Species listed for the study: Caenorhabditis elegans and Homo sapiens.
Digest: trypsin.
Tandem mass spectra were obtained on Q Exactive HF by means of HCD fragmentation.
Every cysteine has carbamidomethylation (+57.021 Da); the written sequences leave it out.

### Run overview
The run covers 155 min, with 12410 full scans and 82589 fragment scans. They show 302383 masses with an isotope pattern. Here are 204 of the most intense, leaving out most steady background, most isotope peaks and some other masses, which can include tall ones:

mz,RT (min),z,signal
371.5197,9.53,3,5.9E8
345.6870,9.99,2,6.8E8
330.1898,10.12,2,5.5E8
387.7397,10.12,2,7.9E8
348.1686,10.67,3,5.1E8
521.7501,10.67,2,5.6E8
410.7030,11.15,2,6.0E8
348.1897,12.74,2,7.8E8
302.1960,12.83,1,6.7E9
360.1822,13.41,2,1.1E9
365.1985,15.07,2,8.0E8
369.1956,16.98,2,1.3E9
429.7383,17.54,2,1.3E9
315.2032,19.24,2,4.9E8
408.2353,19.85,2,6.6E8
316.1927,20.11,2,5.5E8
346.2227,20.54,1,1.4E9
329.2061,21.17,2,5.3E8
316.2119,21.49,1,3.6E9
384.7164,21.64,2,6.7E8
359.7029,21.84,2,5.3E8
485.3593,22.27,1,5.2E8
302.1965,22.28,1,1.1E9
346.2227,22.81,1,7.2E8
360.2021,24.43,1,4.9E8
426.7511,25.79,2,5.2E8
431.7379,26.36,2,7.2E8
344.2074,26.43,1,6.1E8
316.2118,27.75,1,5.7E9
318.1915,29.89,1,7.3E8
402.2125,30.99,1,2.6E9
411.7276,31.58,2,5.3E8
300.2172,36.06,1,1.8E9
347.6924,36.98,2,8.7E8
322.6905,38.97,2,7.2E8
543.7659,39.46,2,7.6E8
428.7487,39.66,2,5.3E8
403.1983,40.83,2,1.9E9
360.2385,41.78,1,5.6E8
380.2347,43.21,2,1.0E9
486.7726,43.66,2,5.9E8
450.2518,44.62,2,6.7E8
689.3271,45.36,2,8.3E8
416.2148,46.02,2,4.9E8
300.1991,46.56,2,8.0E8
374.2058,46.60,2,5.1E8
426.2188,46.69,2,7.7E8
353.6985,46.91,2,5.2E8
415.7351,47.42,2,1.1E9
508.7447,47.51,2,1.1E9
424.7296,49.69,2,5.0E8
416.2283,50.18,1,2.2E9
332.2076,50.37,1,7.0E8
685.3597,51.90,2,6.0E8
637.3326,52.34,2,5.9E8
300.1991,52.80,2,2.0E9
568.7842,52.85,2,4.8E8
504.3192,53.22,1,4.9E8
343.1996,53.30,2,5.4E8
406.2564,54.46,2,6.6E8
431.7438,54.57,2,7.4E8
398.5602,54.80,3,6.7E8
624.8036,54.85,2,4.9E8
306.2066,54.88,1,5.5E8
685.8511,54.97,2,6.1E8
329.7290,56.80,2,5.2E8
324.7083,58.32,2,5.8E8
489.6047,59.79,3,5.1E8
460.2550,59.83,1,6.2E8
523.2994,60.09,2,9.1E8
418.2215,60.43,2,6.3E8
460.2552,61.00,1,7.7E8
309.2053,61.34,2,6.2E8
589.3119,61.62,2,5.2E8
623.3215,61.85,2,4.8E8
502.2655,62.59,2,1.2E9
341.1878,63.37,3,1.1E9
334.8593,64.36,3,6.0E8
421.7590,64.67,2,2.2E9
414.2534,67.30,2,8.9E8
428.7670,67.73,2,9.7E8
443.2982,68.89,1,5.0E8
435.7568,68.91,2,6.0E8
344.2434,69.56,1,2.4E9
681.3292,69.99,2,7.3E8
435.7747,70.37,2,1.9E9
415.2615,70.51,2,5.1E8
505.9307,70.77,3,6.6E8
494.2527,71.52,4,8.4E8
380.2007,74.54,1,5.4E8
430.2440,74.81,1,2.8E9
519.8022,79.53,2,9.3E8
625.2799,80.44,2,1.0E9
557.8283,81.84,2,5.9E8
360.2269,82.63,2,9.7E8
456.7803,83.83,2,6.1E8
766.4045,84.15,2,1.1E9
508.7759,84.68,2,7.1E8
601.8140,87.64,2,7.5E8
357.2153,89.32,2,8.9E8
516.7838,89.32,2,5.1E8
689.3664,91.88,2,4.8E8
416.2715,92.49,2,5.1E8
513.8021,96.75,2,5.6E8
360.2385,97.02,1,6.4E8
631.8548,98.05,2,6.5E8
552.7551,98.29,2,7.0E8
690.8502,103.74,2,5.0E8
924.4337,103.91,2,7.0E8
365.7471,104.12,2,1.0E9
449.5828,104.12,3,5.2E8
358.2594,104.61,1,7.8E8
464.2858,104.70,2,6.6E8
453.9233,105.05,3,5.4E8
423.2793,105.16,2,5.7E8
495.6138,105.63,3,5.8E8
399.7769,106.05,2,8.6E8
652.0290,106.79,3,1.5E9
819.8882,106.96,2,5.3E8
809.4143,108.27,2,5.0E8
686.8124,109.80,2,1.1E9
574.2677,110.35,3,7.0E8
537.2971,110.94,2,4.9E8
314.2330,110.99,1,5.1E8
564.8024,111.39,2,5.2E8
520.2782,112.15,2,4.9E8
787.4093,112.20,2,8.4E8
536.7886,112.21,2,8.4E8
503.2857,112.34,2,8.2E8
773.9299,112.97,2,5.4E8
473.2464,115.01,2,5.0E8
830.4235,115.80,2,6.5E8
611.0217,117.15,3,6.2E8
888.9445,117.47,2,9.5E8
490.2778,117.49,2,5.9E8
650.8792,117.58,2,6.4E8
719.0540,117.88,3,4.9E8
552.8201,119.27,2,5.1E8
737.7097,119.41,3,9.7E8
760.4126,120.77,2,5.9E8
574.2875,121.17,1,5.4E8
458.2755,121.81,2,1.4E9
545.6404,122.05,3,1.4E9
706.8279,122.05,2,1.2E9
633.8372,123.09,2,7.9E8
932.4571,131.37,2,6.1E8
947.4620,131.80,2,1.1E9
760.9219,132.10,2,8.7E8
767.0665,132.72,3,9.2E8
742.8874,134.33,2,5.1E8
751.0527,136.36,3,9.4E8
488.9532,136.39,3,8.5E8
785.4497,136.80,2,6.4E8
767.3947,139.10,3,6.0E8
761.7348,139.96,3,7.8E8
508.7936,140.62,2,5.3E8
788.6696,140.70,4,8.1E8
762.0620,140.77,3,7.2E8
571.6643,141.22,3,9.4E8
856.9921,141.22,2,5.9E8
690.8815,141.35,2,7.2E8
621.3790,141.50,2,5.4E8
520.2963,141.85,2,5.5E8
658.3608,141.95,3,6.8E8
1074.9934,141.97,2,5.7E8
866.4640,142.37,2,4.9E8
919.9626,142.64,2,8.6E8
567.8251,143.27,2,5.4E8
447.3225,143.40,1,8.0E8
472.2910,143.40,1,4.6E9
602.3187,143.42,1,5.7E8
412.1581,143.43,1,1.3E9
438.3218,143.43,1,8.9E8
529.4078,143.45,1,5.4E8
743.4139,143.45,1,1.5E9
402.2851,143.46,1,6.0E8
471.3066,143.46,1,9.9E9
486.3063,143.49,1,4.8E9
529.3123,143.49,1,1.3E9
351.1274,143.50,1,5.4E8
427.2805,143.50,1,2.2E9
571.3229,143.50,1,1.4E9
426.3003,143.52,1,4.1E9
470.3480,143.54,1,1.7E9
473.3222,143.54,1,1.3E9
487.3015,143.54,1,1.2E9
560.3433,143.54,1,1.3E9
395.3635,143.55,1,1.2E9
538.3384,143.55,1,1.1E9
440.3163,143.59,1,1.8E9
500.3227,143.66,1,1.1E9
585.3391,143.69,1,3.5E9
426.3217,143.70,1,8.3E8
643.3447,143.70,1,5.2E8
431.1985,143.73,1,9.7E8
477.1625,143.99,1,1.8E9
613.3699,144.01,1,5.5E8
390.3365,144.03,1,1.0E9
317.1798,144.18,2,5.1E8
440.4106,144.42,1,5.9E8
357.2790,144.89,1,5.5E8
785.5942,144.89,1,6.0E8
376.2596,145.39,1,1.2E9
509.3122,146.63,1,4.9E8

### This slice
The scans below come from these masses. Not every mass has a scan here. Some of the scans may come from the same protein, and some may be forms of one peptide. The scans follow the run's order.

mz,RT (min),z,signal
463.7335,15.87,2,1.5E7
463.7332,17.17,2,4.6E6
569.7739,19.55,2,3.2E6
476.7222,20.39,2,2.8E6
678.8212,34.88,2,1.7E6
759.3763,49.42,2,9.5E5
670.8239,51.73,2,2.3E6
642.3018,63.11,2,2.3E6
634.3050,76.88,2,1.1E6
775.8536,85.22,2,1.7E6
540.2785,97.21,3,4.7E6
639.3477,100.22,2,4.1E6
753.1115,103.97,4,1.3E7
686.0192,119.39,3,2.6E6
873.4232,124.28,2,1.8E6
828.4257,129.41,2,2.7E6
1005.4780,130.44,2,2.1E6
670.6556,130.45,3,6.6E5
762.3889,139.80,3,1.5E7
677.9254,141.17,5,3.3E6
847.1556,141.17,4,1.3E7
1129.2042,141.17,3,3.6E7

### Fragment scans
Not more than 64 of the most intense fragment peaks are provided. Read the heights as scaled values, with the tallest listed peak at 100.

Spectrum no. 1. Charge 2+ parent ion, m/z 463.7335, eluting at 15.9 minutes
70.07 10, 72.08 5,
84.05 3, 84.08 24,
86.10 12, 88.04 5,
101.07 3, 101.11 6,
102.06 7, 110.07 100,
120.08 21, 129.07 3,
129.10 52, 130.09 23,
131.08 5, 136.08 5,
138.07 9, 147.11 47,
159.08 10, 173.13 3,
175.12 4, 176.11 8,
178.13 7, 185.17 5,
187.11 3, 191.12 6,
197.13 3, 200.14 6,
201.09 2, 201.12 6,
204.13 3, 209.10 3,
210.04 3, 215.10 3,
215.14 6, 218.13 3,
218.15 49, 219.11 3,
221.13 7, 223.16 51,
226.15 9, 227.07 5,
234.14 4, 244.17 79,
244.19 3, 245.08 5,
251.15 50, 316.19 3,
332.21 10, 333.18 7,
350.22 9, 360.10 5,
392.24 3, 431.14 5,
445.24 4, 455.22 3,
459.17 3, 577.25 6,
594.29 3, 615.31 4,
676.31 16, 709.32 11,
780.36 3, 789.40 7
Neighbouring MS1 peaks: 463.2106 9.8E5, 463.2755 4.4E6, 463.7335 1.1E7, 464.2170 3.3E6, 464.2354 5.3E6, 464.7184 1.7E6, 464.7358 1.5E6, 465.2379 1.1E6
Fragment ions:
110.07: H immonium
129.10: y1-H2O
223.16: a2
251.15: b2
218.15: y2
147.11: y1
84.08: K-NH3 immonium
130.09: y1-NH3
676.31: y6
86.10: L/I immonium
709.32: b6
332.21: b3-H2O
350.22: b3
333.18: y3
789.40: y7
102.06: E immonium
200.14: y2-H2O
101.11: K immonium
201.12: y2-NH3
577.25: y5
245.08: internal DE
360.10: internal DED
227.07: internal DE-H2O
88.04: D immonium
72.08: V immonium
431.14: internal DEDA
594.29: b5
780.36: b7
455.22: precursor-NH3^2+
459.17: internal VDED
84.05: E-H2O immonium
187.11: internal VD-CO
215.10: internal VD
Peptide: HLVDEDAK 99%

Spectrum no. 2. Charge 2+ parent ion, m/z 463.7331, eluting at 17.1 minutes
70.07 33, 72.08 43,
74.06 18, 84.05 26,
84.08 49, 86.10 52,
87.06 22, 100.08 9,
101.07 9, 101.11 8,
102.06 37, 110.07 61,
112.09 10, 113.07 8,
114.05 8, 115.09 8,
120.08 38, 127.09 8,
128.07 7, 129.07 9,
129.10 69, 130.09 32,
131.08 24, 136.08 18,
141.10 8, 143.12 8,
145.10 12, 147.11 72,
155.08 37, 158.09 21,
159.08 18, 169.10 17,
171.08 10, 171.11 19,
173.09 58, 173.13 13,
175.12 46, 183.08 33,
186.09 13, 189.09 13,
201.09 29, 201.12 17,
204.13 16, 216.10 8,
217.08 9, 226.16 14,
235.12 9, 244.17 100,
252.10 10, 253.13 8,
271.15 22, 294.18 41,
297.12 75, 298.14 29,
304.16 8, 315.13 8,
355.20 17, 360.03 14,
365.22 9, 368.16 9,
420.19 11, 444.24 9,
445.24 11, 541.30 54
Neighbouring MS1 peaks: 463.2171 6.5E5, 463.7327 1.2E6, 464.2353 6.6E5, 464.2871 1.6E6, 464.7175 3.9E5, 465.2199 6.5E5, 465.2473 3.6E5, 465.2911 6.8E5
Fragment ions:
244.17: y2
297.12: b3-H2O
147.11: y1
129.10: y1-H2O
173.09: a2
541.30: y5
84.08: K-NH3 immonium
102.06: a1
70.07: P immonium
183.08: b2-H2O
130.09: y1-NH3
298.14: internal PAE
201.09: b2
84.05: E-H2O immonium
271.15: y5^2+
87.06: N immonium
355.20: y3-H2O
226.16: y2-H2O
368.16: b4-H2O
444.24: y4
315.13: b3
101.11: K immonium
Peptide: EANAPAEPK 99%

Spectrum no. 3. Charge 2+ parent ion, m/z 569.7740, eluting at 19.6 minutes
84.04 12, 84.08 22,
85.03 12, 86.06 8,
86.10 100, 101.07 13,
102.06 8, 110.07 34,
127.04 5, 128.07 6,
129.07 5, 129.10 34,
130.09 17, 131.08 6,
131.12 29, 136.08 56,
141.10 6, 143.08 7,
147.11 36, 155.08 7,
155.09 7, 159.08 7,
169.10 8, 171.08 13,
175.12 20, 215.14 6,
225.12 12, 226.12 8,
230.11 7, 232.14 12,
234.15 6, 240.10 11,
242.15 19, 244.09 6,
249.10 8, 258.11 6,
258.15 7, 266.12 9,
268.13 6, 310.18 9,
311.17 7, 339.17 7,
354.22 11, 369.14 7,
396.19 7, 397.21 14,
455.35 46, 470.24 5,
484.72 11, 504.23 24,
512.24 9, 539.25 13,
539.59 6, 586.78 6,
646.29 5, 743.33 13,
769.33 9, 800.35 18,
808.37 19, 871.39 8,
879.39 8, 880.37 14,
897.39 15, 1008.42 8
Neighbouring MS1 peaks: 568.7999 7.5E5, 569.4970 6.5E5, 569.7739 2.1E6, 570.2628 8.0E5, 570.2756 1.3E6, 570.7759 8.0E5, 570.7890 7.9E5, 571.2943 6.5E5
Fragment ions:
86.10: L/I immonium
136.08: Y immonium
147.11: y1
129.10: y1-H2O
504.23: y8-H2O^2+
84.08: K-NH3 immonium
242.15: b2
130.09: y1-NH3
897.39: y7
397.21: y3
880.37: y7-NH3
101.07: Q immonium
84.04: E-H2O immonium
225.12: b2-NH3
512.24: y4
769.33: y6
310.18: y2
102.06: E immonium
1008.42: y8-NH3
879.39: y7-H2O
Peptide: IQQEQDSYK 99%

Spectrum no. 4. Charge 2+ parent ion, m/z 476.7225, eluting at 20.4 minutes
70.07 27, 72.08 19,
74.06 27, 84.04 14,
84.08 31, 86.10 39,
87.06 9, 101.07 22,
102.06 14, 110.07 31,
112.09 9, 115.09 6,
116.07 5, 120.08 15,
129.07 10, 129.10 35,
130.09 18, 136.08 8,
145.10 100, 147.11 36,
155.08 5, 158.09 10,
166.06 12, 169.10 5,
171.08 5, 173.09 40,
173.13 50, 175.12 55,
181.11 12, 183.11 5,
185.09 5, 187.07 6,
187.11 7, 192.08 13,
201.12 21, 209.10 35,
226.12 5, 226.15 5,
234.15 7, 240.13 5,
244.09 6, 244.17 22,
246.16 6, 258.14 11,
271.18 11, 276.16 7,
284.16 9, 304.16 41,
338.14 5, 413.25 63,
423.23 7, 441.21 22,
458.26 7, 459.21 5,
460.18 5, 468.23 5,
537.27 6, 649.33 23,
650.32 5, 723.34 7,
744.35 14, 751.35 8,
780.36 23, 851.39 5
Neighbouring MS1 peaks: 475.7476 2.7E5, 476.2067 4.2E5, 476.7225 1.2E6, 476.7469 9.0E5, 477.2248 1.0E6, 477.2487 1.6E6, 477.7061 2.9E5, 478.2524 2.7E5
Fragment ions:
145.10: a2
173.09: b2
147.11: y1
129.10: y1-H2O
84.08: K-NH3 immonium
74.06: a1
780.36: y7
130.09: y1-NH3
120.08: F immonium
102.06: E immonium
84.04: E-H2O immonium
258.14: y2-H2O
87.06: N immonium
276.16: y2
423.23: y3
723.34: y6
244.09: internal GGE
537.27: y4
851.39: y8
155.08: b2-H2O
Peptide: TAGGENFEK 99%

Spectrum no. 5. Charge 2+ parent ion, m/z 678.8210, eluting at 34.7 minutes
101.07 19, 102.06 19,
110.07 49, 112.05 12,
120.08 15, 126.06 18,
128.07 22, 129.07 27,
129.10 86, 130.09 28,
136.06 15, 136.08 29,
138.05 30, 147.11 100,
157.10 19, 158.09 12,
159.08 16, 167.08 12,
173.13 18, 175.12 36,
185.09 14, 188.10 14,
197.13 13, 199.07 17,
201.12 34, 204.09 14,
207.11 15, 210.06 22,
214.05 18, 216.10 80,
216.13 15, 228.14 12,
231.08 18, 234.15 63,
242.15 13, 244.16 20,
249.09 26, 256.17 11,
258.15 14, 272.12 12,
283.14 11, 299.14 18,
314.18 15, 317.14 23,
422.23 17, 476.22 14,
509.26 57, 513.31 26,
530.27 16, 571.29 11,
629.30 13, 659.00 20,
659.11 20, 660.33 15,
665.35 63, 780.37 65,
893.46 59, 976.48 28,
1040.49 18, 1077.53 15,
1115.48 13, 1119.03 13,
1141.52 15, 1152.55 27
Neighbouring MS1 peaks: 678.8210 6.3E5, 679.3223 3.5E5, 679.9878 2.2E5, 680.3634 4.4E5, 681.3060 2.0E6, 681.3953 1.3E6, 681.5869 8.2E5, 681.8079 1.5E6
Fragment ions:
147.11: y1
129.10: y1-H2O
216.10: b2
780.37: y8
665.35: y7
234.15: y2
893.46: y9
509.26: y5
130.09: y1-NH3
249.09: internal TM[Oxidation]
317.14: b3
157.10: internal GV
1040.49: y10
299.14: b3-H2O
231.08: internal TM[Oxidation]-H2O
199.07: b2-NH3
422.23: y4
216.13: y2-H2O
188.10: a2
272.12: internal DGV
Peptide: TNTM[Oxidation]IDGVSSTSK 99%

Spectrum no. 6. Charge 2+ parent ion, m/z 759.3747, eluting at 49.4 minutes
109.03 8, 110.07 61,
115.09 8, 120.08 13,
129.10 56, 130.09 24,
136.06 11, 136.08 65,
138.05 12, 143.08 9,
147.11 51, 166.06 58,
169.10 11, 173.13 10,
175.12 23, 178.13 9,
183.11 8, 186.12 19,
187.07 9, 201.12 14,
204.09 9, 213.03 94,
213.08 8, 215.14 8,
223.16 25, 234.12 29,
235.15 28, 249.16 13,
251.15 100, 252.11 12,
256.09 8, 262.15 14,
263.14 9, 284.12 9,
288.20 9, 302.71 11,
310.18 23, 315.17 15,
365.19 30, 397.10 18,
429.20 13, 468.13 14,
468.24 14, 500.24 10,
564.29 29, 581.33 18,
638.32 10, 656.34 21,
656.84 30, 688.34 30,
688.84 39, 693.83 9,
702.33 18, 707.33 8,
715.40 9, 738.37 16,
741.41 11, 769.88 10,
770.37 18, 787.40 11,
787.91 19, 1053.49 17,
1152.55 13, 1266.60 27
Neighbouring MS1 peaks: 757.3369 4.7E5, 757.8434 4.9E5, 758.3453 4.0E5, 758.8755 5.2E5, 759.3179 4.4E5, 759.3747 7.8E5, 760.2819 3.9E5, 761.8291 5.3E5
Fragment ions:
251.15: b2
136.08: Y immonium
110.07: H immonium
129.10: y1-H2O
147.11: y1
365.19: b3
1266.60: y11
223.16: a2
130.09: y1-NH3
310.18: y2
702.33: y12^2+
581.33: y5
1053.49: y9
468.24: y4
1152.55: y10
Peptide: IHNVNENDLGTYK isolated at M+1 99%

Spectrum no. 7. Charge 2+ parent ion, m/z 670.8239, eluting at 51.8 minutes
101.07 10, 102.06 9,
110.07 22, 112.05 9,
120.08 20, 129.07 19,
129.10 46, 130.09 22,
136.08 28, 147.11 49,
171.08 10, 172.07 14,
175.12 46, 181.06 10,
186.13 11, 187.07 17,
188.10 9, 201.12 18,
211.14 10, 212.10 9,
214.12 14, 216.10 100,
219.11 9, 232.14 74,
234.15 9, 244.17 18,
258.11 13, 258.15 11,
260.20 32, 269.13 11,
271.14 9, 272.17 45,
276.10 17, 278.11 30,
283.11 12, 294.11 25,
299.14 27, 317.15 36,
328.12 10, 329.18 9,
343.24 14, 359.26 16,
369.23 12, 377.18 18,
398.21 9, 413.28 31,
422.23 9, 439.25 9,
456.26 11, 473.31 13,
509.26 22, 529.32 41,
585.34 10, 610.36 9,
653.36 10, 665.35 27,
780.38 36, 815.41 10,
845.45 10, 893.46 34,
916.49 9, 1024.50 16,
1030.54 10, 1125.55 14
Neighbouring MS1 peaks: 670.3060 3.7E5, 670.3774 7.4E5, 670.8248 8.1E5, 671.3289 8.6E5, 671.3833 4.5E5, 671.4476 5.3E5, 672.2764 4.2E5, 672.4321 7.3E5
Against scan 5, the neutral mass is about 15.99 Da lighter. Recurring here: scan 5's b3, y1, y2, y4, y5, y7, y8 and y9. Shifted by that mass: that scan's y10 to 1024.50.
Fragment ions:
216.10: b2
147.11: y1
129.10: y1-H2O
317.15: b3
780.38: y8
893.46: y9
299.14: b3-H2O
665.35: y7
509.26: y5
130.09: y1-NH3
1024.50: y10
1125.55: y11
188.10: a2
234.15: y2
422.23: y4
Peptide: TNTMIDGVSSTSK 99%

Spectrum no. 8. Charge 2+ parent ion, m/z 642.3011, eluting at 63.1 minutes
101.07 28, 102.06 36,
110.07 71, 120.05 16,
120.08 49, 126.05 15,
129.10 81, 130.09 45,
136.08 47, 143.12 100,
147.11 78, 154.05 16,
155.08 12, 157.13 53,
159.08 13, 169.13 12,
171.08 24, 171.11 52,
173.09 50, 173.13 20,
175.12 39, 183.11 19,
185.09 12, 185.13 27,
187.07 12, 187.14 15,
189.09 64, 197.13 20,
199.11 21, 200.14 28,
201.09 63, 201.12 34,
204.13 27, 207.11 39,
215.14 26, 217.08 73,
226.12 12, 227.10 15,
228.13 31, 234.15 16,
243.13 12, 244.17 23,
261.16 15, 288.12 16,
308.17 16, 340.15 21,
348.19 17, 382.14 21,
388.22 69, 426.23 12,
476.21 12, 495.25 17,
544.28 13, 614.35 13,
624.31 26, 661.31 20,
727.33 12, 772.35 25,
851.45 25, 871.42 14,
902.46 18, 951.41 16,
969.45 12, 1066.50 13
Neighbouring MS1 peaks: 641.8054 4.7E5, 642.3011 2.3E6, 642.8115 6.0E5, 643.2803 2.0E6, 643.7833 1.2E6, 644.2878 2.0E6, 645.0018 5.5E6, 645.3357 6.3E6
Fragment ions:
129.10: y1-H2O
147.11: y1
388.22: y4
120.08: F immonium
130.09: y1-NH3
207.11: a2
101.07: Q immonium
204.13: y2
382.14: b3
661.31: y7
902.46: y9
Peptide: SFM[Oxidation]IQTGDPSGK 90%

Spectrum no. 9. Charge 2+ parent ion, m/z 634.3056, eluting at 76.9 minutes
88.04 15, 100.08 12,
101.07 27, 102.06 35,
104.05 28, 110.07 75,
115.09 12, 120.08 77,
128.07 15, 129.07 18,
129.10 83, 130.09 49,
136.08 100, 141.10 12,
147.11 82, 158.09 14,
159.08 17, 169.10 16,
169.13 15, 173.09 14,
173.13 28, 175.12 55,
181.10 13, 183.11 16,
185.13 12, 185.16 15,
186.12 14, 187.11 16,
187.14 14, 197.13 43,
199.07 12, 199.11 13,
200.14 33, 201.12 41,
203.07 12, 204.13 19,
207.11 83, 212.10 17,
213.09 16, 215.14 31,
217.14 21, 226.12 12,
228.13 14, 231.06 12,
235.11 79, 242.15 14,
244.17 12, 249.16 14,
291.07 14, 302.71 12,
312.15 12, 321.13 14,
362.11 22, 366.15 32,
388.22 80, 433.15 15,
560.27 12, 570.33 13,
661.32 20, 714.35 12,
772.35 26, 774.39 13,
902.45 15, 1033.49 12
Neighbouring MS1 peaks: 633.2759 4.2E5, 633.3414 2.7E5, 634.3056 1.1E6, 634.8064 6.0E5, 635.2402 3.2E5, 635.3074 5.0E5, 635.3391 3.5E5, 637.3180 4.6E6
Compared with scan 8, the neutral mass is about 15.99 Da lighter. The peaks in common include scan 8's y1, y2, y4, y7 and y9. Shifted by that mass: scan 8's b3 to 366.15.
Fragment ions:
207.11: a2
129.10: y1-H2O
147.11: y1
388.22: y4
235.11: b2
120.08: F immonium
130.09: y1-NH3
366.15: b3
104.05: M immonium
101.07: Q immonium
772.35: y8-NH3
661.32: y7
204.13: y2
187.11: y2-NH3
88.04: D immonium
902.45: y9
186.12: y2-H2O
1033.49: y10
560.27: y6
Peptide: SFMIQTGDPSGK 99%

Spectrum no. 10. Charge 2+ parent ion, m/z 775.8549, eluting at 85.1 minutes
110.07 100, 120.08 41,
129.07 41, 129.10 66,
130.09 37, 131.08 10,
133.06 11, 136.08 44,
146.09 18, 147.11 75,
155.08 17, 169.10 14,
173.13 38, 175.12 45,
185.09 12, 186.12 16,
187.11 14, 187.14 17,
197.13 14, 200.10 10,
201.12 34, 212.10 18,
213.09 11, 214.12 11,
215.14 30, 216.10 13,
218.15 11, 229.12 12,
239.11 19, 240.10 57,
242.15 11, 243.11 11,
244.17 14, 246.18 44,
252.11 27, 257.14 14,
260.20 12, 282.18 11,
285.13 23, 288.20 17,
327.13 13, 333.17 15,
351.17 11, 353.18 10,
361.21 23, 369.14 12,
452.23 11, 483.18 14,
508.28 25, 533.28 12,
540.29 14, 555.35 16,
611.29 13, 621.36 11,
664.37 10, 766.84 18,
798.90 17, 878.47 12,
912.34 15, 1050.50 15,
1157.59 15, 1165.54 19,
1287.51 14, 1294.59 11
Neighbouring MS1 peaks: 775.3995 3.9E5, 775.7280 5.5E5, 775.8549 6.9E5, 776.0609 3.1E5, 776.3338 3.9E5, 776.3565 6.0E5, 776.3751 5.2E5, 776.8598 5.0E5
Fragment ions:
147.11: y1
129.10: y1-H2O
240.10: b2-NH3
246.18: y2
120.08: F immonium
130.09: y1-NH3
508.28: y4
361.21: y3
239.11: b2-H2O
1165.54: y10
766.84: precursor-H2O^2+
912.34: b8-H2O
1050.50: y9
1287.51: b11-H2O
483.18: b4-H2O
878.47: y7
369.14: b3-NH3
1294.59: y11
621.36: y5
Peptide: QQEDGDEQIFDVK 99%

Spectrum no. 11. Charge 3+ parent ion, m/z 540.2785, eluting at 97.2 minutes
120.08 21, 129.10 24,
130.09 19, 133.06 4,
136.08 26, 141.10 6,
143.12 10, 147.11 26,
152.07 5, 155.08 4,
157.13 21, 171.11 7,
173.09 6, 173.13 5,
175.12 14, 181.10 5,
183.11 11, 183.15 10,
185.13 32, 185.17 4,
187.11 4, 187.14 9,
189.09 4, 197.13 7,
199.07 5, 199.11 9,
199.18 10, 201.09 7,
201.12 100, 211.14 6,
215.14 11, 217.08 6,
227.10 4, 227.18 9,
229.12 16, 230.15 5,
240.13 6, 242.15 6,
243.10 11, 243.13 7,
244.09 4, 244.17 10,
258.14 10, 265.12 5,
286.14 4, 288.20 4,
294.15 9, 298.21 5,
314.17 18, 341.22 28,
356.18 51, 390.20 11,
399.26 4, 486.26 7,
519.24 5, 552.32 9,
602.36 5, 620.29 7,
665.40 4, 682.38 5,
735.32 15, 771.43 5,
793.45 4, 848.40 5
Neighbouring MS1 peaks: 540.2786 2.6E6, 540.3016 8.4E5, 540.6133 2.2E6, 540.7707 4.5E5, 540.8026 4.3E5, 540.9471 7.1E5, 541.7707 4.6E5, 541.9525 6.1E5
Fragment ions:
147.11: y1
129.10: y1-H2O
130.09: y1-NH3
735.32: y7
390.20: y4
258.14: b2
620.29: y6
486.26: b4
240.13: b2-H2O
682.38: b6-H2O
848.40: y8
771.43: b7
230.15: a2
519.24: y5
Peptide: KEDLLTALDTEGGEK 99%

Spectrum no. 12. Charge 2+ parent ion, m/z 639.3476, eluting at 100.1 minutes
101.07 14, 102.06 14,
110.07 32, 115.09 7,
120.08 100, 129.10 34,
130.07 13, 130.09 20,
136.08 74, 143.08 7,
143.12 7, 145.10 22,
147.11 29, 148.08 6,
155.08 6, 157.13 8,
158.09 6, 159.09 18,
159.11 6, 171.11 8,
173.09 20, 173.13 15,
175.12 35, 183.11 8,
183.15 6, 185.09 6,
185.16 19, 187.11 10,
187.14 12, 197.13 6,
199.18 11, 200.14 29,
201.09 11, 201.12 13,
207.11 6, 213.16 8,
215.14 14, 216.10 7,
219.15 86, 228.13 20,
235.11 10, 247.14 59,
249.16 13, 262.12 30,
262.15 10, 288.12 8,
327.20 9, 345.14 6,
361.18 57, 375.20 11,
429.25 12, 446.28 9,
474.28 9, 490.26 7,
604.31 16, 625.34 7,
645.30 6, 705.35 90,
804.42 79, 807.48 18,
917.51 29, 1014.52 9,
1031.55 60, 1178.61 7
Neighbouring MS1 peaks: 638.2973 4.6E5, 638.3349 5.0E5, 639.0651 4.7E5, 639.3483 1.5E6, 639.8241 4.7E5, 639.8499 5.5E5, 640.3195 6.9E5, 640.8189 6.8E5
Fragment ions:
120.08: F immonium
705.35: y6
219.15: a2
804.42: y7
1031.55: y9
247.14: b2
361.18: b3
175.12: y1
262.12: internal FN
917.51: y8
200.14: internal NL-CO
228.13: internal NL
185.16: internal LV-CO
604.31: y5
173.13: internal VT-CO
102.06: E immonium
201.12: internal VT
375.20: internal FNL
262.15: y2
187.11: internal VS
474.28: b4
327.20: internal NLV
446.28: a4
1014.52: y9-NH3
183.11: internal VT-H2O
213.16: internal LV
216.10: internal TN
1178.61: y10
490.26: y4
345.14: internal TNE
158.09: y1-NH3
159.11: internal VS-CO
Peptide: VFNLVTNEVSR 99%

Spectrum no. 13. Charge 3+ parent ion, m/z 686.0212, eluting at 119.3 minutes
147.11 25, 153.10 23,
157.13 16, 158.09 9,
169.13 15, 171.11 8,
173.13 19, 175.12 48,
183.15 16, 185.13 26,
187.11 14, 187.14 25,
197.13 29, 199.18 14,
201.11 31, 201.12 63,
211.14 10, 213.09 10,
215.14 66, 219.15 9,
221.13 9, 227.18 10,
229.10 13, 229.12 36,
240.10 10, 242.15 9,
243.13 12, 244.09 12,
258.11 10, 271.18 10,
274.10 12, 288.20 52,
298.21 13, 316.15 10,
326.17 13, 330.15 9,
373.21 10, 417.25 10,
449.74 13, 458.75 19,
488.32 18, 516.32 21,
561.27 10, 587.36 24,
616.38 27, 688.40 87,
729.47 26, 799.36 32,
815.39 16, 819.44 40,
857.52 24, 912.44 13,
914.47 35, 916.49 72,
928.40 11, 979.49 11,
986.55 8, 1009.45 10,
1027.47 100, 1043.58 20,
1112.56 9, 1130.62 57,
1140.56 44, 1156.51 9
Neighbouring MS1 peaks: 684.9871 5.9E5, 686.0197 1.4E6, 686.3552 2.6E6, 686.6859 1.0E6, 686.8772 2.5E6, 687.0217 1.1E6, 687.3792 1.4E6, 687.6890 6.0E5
Fragment ions:
1027.47: b9
688.40: y6
916.49: y8
201.12: a2
288.20: y2
175.12: y1
1140.56: b10
819.44: y7
229.12: b2
914.47: y16^2+
201.11: internal PM-CO
516.32: y4
458.75: y8^2+
183.15: internal LP-CO
815.39: b7
326.17: internal PDL
449.74: y8-H2O^2+
229.10: internal PM
912.44: b8
316.15: b3
213.09: internal DP
417.25: y3
211.14: internal LP
271.18: y2-NH3
1112.56: a10
330.15: internal PMT
158.09: y1-NH3
171.11: internal AV
Peptide: VESIDRDPDLPMTAVEIR 99%
Probably co-isolated: EISGEQLQSILR, 2+, precursor 686.88. Ions: b2 243.13, y4 488.32, y5 616.38, y6 729.47, y7 857.52, y9 1043.58, y10 1130.62

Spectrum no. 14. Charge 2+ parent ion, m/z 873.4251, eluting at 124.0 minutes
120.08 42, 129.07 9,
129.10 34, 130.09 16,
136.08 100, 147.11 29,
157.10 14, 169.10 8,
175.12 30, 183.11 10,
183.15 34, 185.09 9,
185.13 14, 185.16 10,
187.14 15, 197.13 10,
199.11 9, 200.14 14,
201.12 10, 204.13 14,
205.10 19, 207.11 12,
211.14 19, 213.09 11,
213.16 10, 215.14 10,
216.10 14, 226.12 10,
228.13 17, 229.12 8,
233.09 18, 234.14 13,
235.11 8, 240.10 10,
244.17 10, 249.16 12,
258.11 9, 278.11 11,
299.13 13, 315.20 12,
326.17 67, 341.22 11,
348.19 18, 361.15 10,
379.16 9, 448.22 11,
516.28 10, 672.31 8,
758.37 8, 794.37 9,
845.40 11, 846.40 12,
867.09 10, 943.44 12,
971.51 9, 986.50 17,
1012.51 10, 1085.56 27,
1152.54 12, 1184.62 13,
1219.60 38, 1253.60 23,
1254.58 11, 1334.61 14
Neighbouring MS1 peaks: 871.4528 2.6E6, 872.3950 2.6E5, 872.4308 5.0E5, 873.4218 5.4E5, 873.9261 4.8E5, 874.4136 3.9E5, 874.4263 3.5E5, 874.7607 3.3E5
Fragment ions:
120.08: F immonium
1219.60: y11
129.10: y1-H2O
147.11: y1
130.09: y1-NH3
1334.61: y12
204.13: y2
299.13: b3
794.37: y7
Peptide: NSPIDPSQLDEFAQGK 80%

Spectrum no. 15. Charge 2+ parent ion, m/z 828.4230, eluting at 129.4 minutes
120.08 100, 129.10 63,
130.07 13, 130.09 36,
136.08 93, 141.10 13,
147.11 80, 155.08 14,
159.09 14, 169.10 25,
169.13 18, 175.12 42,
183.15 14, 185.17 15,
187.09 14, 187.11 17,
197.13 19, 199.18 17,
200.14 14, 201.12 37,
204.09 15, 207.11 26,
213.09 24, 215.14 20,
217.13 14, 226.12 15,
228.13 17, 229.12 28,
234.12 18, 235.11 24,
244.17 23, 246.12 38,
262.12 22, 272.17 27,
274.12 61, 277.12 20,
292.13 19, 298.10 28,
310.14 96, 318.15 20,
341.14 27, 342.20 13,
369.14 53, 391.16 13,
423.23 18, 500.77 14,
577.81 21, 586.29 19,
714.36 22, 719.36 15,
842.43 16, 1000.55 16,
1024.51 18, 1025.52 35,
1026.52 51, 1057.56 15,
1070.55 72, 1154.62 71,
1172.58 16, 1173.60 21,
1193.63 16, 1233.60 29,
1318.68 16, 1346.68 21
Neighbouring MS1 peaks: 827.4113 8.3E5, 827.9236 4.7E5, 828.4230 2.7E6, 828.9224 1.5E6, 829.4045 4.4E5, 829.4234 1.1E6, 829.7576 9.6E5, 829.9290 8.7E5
Fragment ions:
1154.62: y11
274.12: b2
175.12: y1
246.12: a2
577.81: y11^2+
1000.55: y9
1057.56: y10
719.36: y6
159.09: W immonium
500.77: y9^2+
Peptide: SWIDPGPAIDIQSTR 90%

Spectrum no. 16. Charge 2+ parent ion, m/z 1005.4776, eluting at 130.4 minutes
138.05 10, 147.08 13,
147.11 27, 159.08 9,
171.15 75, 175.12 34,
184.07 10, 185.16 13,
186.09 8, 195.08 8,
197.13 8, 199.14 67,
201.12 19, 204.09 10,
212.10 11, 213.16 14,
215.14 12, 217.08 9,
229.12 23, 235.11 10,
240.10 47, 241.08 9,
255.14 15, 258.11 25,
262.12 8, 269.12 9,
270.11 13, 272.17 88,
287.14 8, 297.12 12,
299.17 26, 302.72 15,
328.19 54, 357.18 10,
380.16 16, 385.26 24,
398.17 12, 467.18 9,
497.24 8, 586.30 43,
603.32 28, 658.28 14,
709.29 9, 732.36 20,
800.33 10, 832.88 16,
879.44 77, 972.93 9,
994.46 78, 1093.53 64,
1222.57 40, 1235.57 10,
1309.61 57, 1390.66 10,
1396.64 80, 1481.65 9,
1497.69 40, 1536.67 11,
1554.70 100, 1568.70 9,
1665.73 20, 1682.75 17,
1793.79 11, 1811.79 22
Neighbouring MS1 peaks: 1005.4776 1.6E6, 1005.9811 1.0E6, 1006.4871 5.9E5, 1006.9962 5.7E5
Fragment ions:
1554.70: y13
272.17: y2
1396.64: y11
994.46: y7
879.44: y6
171.15: a2
199.14: b2
1093.53: y8
1309.61: y10
328.19: b3
240.10: internal EQ-H2O
586.30: y4-NH3
1497.69: y12
1222.57: y9
175.12: y1
603.32: y4
258.11: internal EQ
385.26: y3
229.12: internal VE
1811.79: y15
1665.73: y14-NH3
732.36: y5
201.12: internal VE-CO
1682.75: y14
832.88: y14-H2O^2+
255.14: y2-NH3
1793.79: y15-H2O
357.18: internal VEQ
159.08: internal GT
269.12: internal QGT-H2O
217.08: internal SE
186.09: internal QG
287.14: internal QGT
Peptide: VVEQGTSSEVDFEW[Dioxidation]IPR 90%

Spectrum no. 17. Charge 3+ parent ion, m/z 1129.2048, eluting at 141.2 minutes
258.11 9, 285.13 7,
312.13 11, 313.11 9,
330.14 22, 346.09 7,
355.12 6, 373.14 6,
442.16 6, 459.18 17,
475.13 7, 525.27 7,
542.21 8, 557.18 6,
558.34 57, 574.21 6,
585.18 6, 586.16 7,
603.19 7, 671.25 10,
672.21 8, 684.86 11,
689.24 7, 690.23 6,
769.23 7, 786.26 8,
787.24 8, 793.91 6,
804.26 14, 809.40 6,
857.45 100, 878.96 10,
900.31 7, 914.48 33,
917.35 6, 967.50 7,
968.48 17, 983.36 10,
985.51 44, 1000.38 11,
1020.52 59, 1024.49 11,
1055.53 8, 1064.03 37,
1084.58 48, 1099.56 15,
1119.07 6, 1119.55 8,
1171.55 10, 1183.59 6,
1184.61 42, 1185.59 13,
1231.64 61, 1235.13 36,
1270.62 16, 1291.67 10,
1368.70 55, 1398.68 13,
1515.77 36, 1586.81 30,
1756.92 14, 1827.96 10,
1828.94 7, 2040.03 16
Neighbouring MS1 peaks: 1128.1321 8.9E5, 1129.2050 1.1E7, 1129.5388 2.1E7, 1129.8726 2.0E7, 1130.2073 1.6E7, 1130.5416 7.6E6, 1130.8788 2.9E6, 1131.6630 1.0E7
Fragment ions:
857.45: y8
1231.64: y11
1020.52: y19^2+
558.34: y5
1368.70: y12
1084.58: y10
985.51: y9
1184.61: y23^2+
1064.03: y20^2+
1515.77: y13
1235.13: y24^2+
914.48: y17^2+
1586.81: y14
330.14: b3
459.18: b4
968.48: y9-NH3
2040.03: y19
1099.56: y21^2+
1756.92: y16
804.26: b7
312.13: b3-H2O
684.86: y12^2+
1000.38: b9-H2O
1291.67: y25^2+
878.96: y16^2+
1827.96: y17
258.11: internal QE
313.11: b3-NH3
672.21: b6-NH3
1119.55: y22-NH3^2+
787.24: b7-NH3
786.26: b7-H2O
689.24: b6
967.50: y9-H2O
346.09: internal DDD
900.31: b8-NH3
525.27: internal PDAGLA
285.13: internal FH
475.13: internal EDDD
442.16: b4-NH3
574.21: b5
373.14: internal QED
355.12: internal QED-H2O
793.91: y14^2+
557.18: b5-NH3
1119.07: y22-H2O^2+
917.35: b8
Peptide: NSQEDDDLTIGASPDAGLAFHFVQPSDANVVR 99%

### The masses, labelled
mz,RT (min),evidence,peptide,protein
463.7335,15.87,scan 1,HLVDEDAK,nhx-2
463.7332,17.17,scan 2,EANAPAEPK,rig-3
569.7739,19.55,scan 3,IQQEQDSYK,Transmembrane protein 199 (Q19259)
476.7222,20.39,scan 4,TAGGENFEK,rig-3
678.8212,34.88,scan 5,TNTM[Oxidation]IDGVSSTSK,nhx-2
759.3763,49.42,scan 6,IHNVNENDLGTYK isolated at M+1,rig-3
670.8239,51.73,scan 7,TNTMIDGVSSTSK,nhx-2
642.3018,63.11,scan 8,SFM[Oxidation]IQTGDPSGK,cyn-15
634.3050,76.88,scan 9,SFMIQTGDPSGK,cyn-15
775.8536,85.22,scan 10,QQEDGDEQIFDVK,Tnp_DDE_dom domain-containing protein (O18686)
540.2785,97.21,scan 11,KEDLLTALDTEGGEK,cyn-15
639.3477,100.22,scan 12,VFNLVTNEVSR,cyn-15
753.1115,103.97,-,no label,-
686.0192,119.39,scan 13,VESIDRDPDLPMTAVEIR,rig-3
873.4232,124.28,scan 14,NSPIDPSQLDEFAQGK (uncertain),"Tnp_DDE_dom domain-containing protein (O18686), if the peptide is right"
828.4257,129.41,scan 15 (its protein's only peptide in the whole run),SWIDPGPAIDIQSTR,lid-1 (rests on one peptide)
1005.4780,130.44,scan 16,VVEQGTSSEVDFEW[Dioxidation]IPR,trap-1
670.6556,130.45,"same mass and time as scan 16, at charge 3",VVEQGTSSEVDFEW[Dioxidation]IPR,trap-1
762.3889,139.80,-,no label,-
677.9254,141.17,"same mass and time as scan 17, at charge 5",NSQEDDDLTIGASPDAGLAFHFVQPSDANVVR,trap-1
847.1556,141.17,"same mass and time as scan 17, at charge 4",NSQEDDDLTIGASPDAGLAFHFVQPSDANVVR,trap-1
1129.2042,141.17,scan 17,NSQEDDDLTIGASPDAGLAFHFVQPSDANVVR,trap-1

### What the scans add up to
- Scans 1, 5 and 7: 2 peptides of Na(+)/H(+) exchanger protein 2 (nhx-2, Q8T5S1). These scans cover residues 533-540 and 565-577 of its 644 residues.
- Scans 2, 4, 6 and 13: 4 peptides of Neuronal immunoglobulin domain-containing protein rig-3 (rig-3, Q18806). These scans cover residues 128-136, 314-326, 344-352 and 367-384 of its 487 residues.
- Scans 8, 9, 11 and 12: 3 peptides of peptidylprolyl isomerase (cyn-15, Q9U1Q3). These scans cover residues 351-361, 456-470 and 521-532 of its 629 residues.
- Scans 16 and 17: 2 peptides of Translocon-associated protein subunit alpha (trap-1, Q95XT5). These scans cover residues 34-65 and 215-231 of its 257 residues.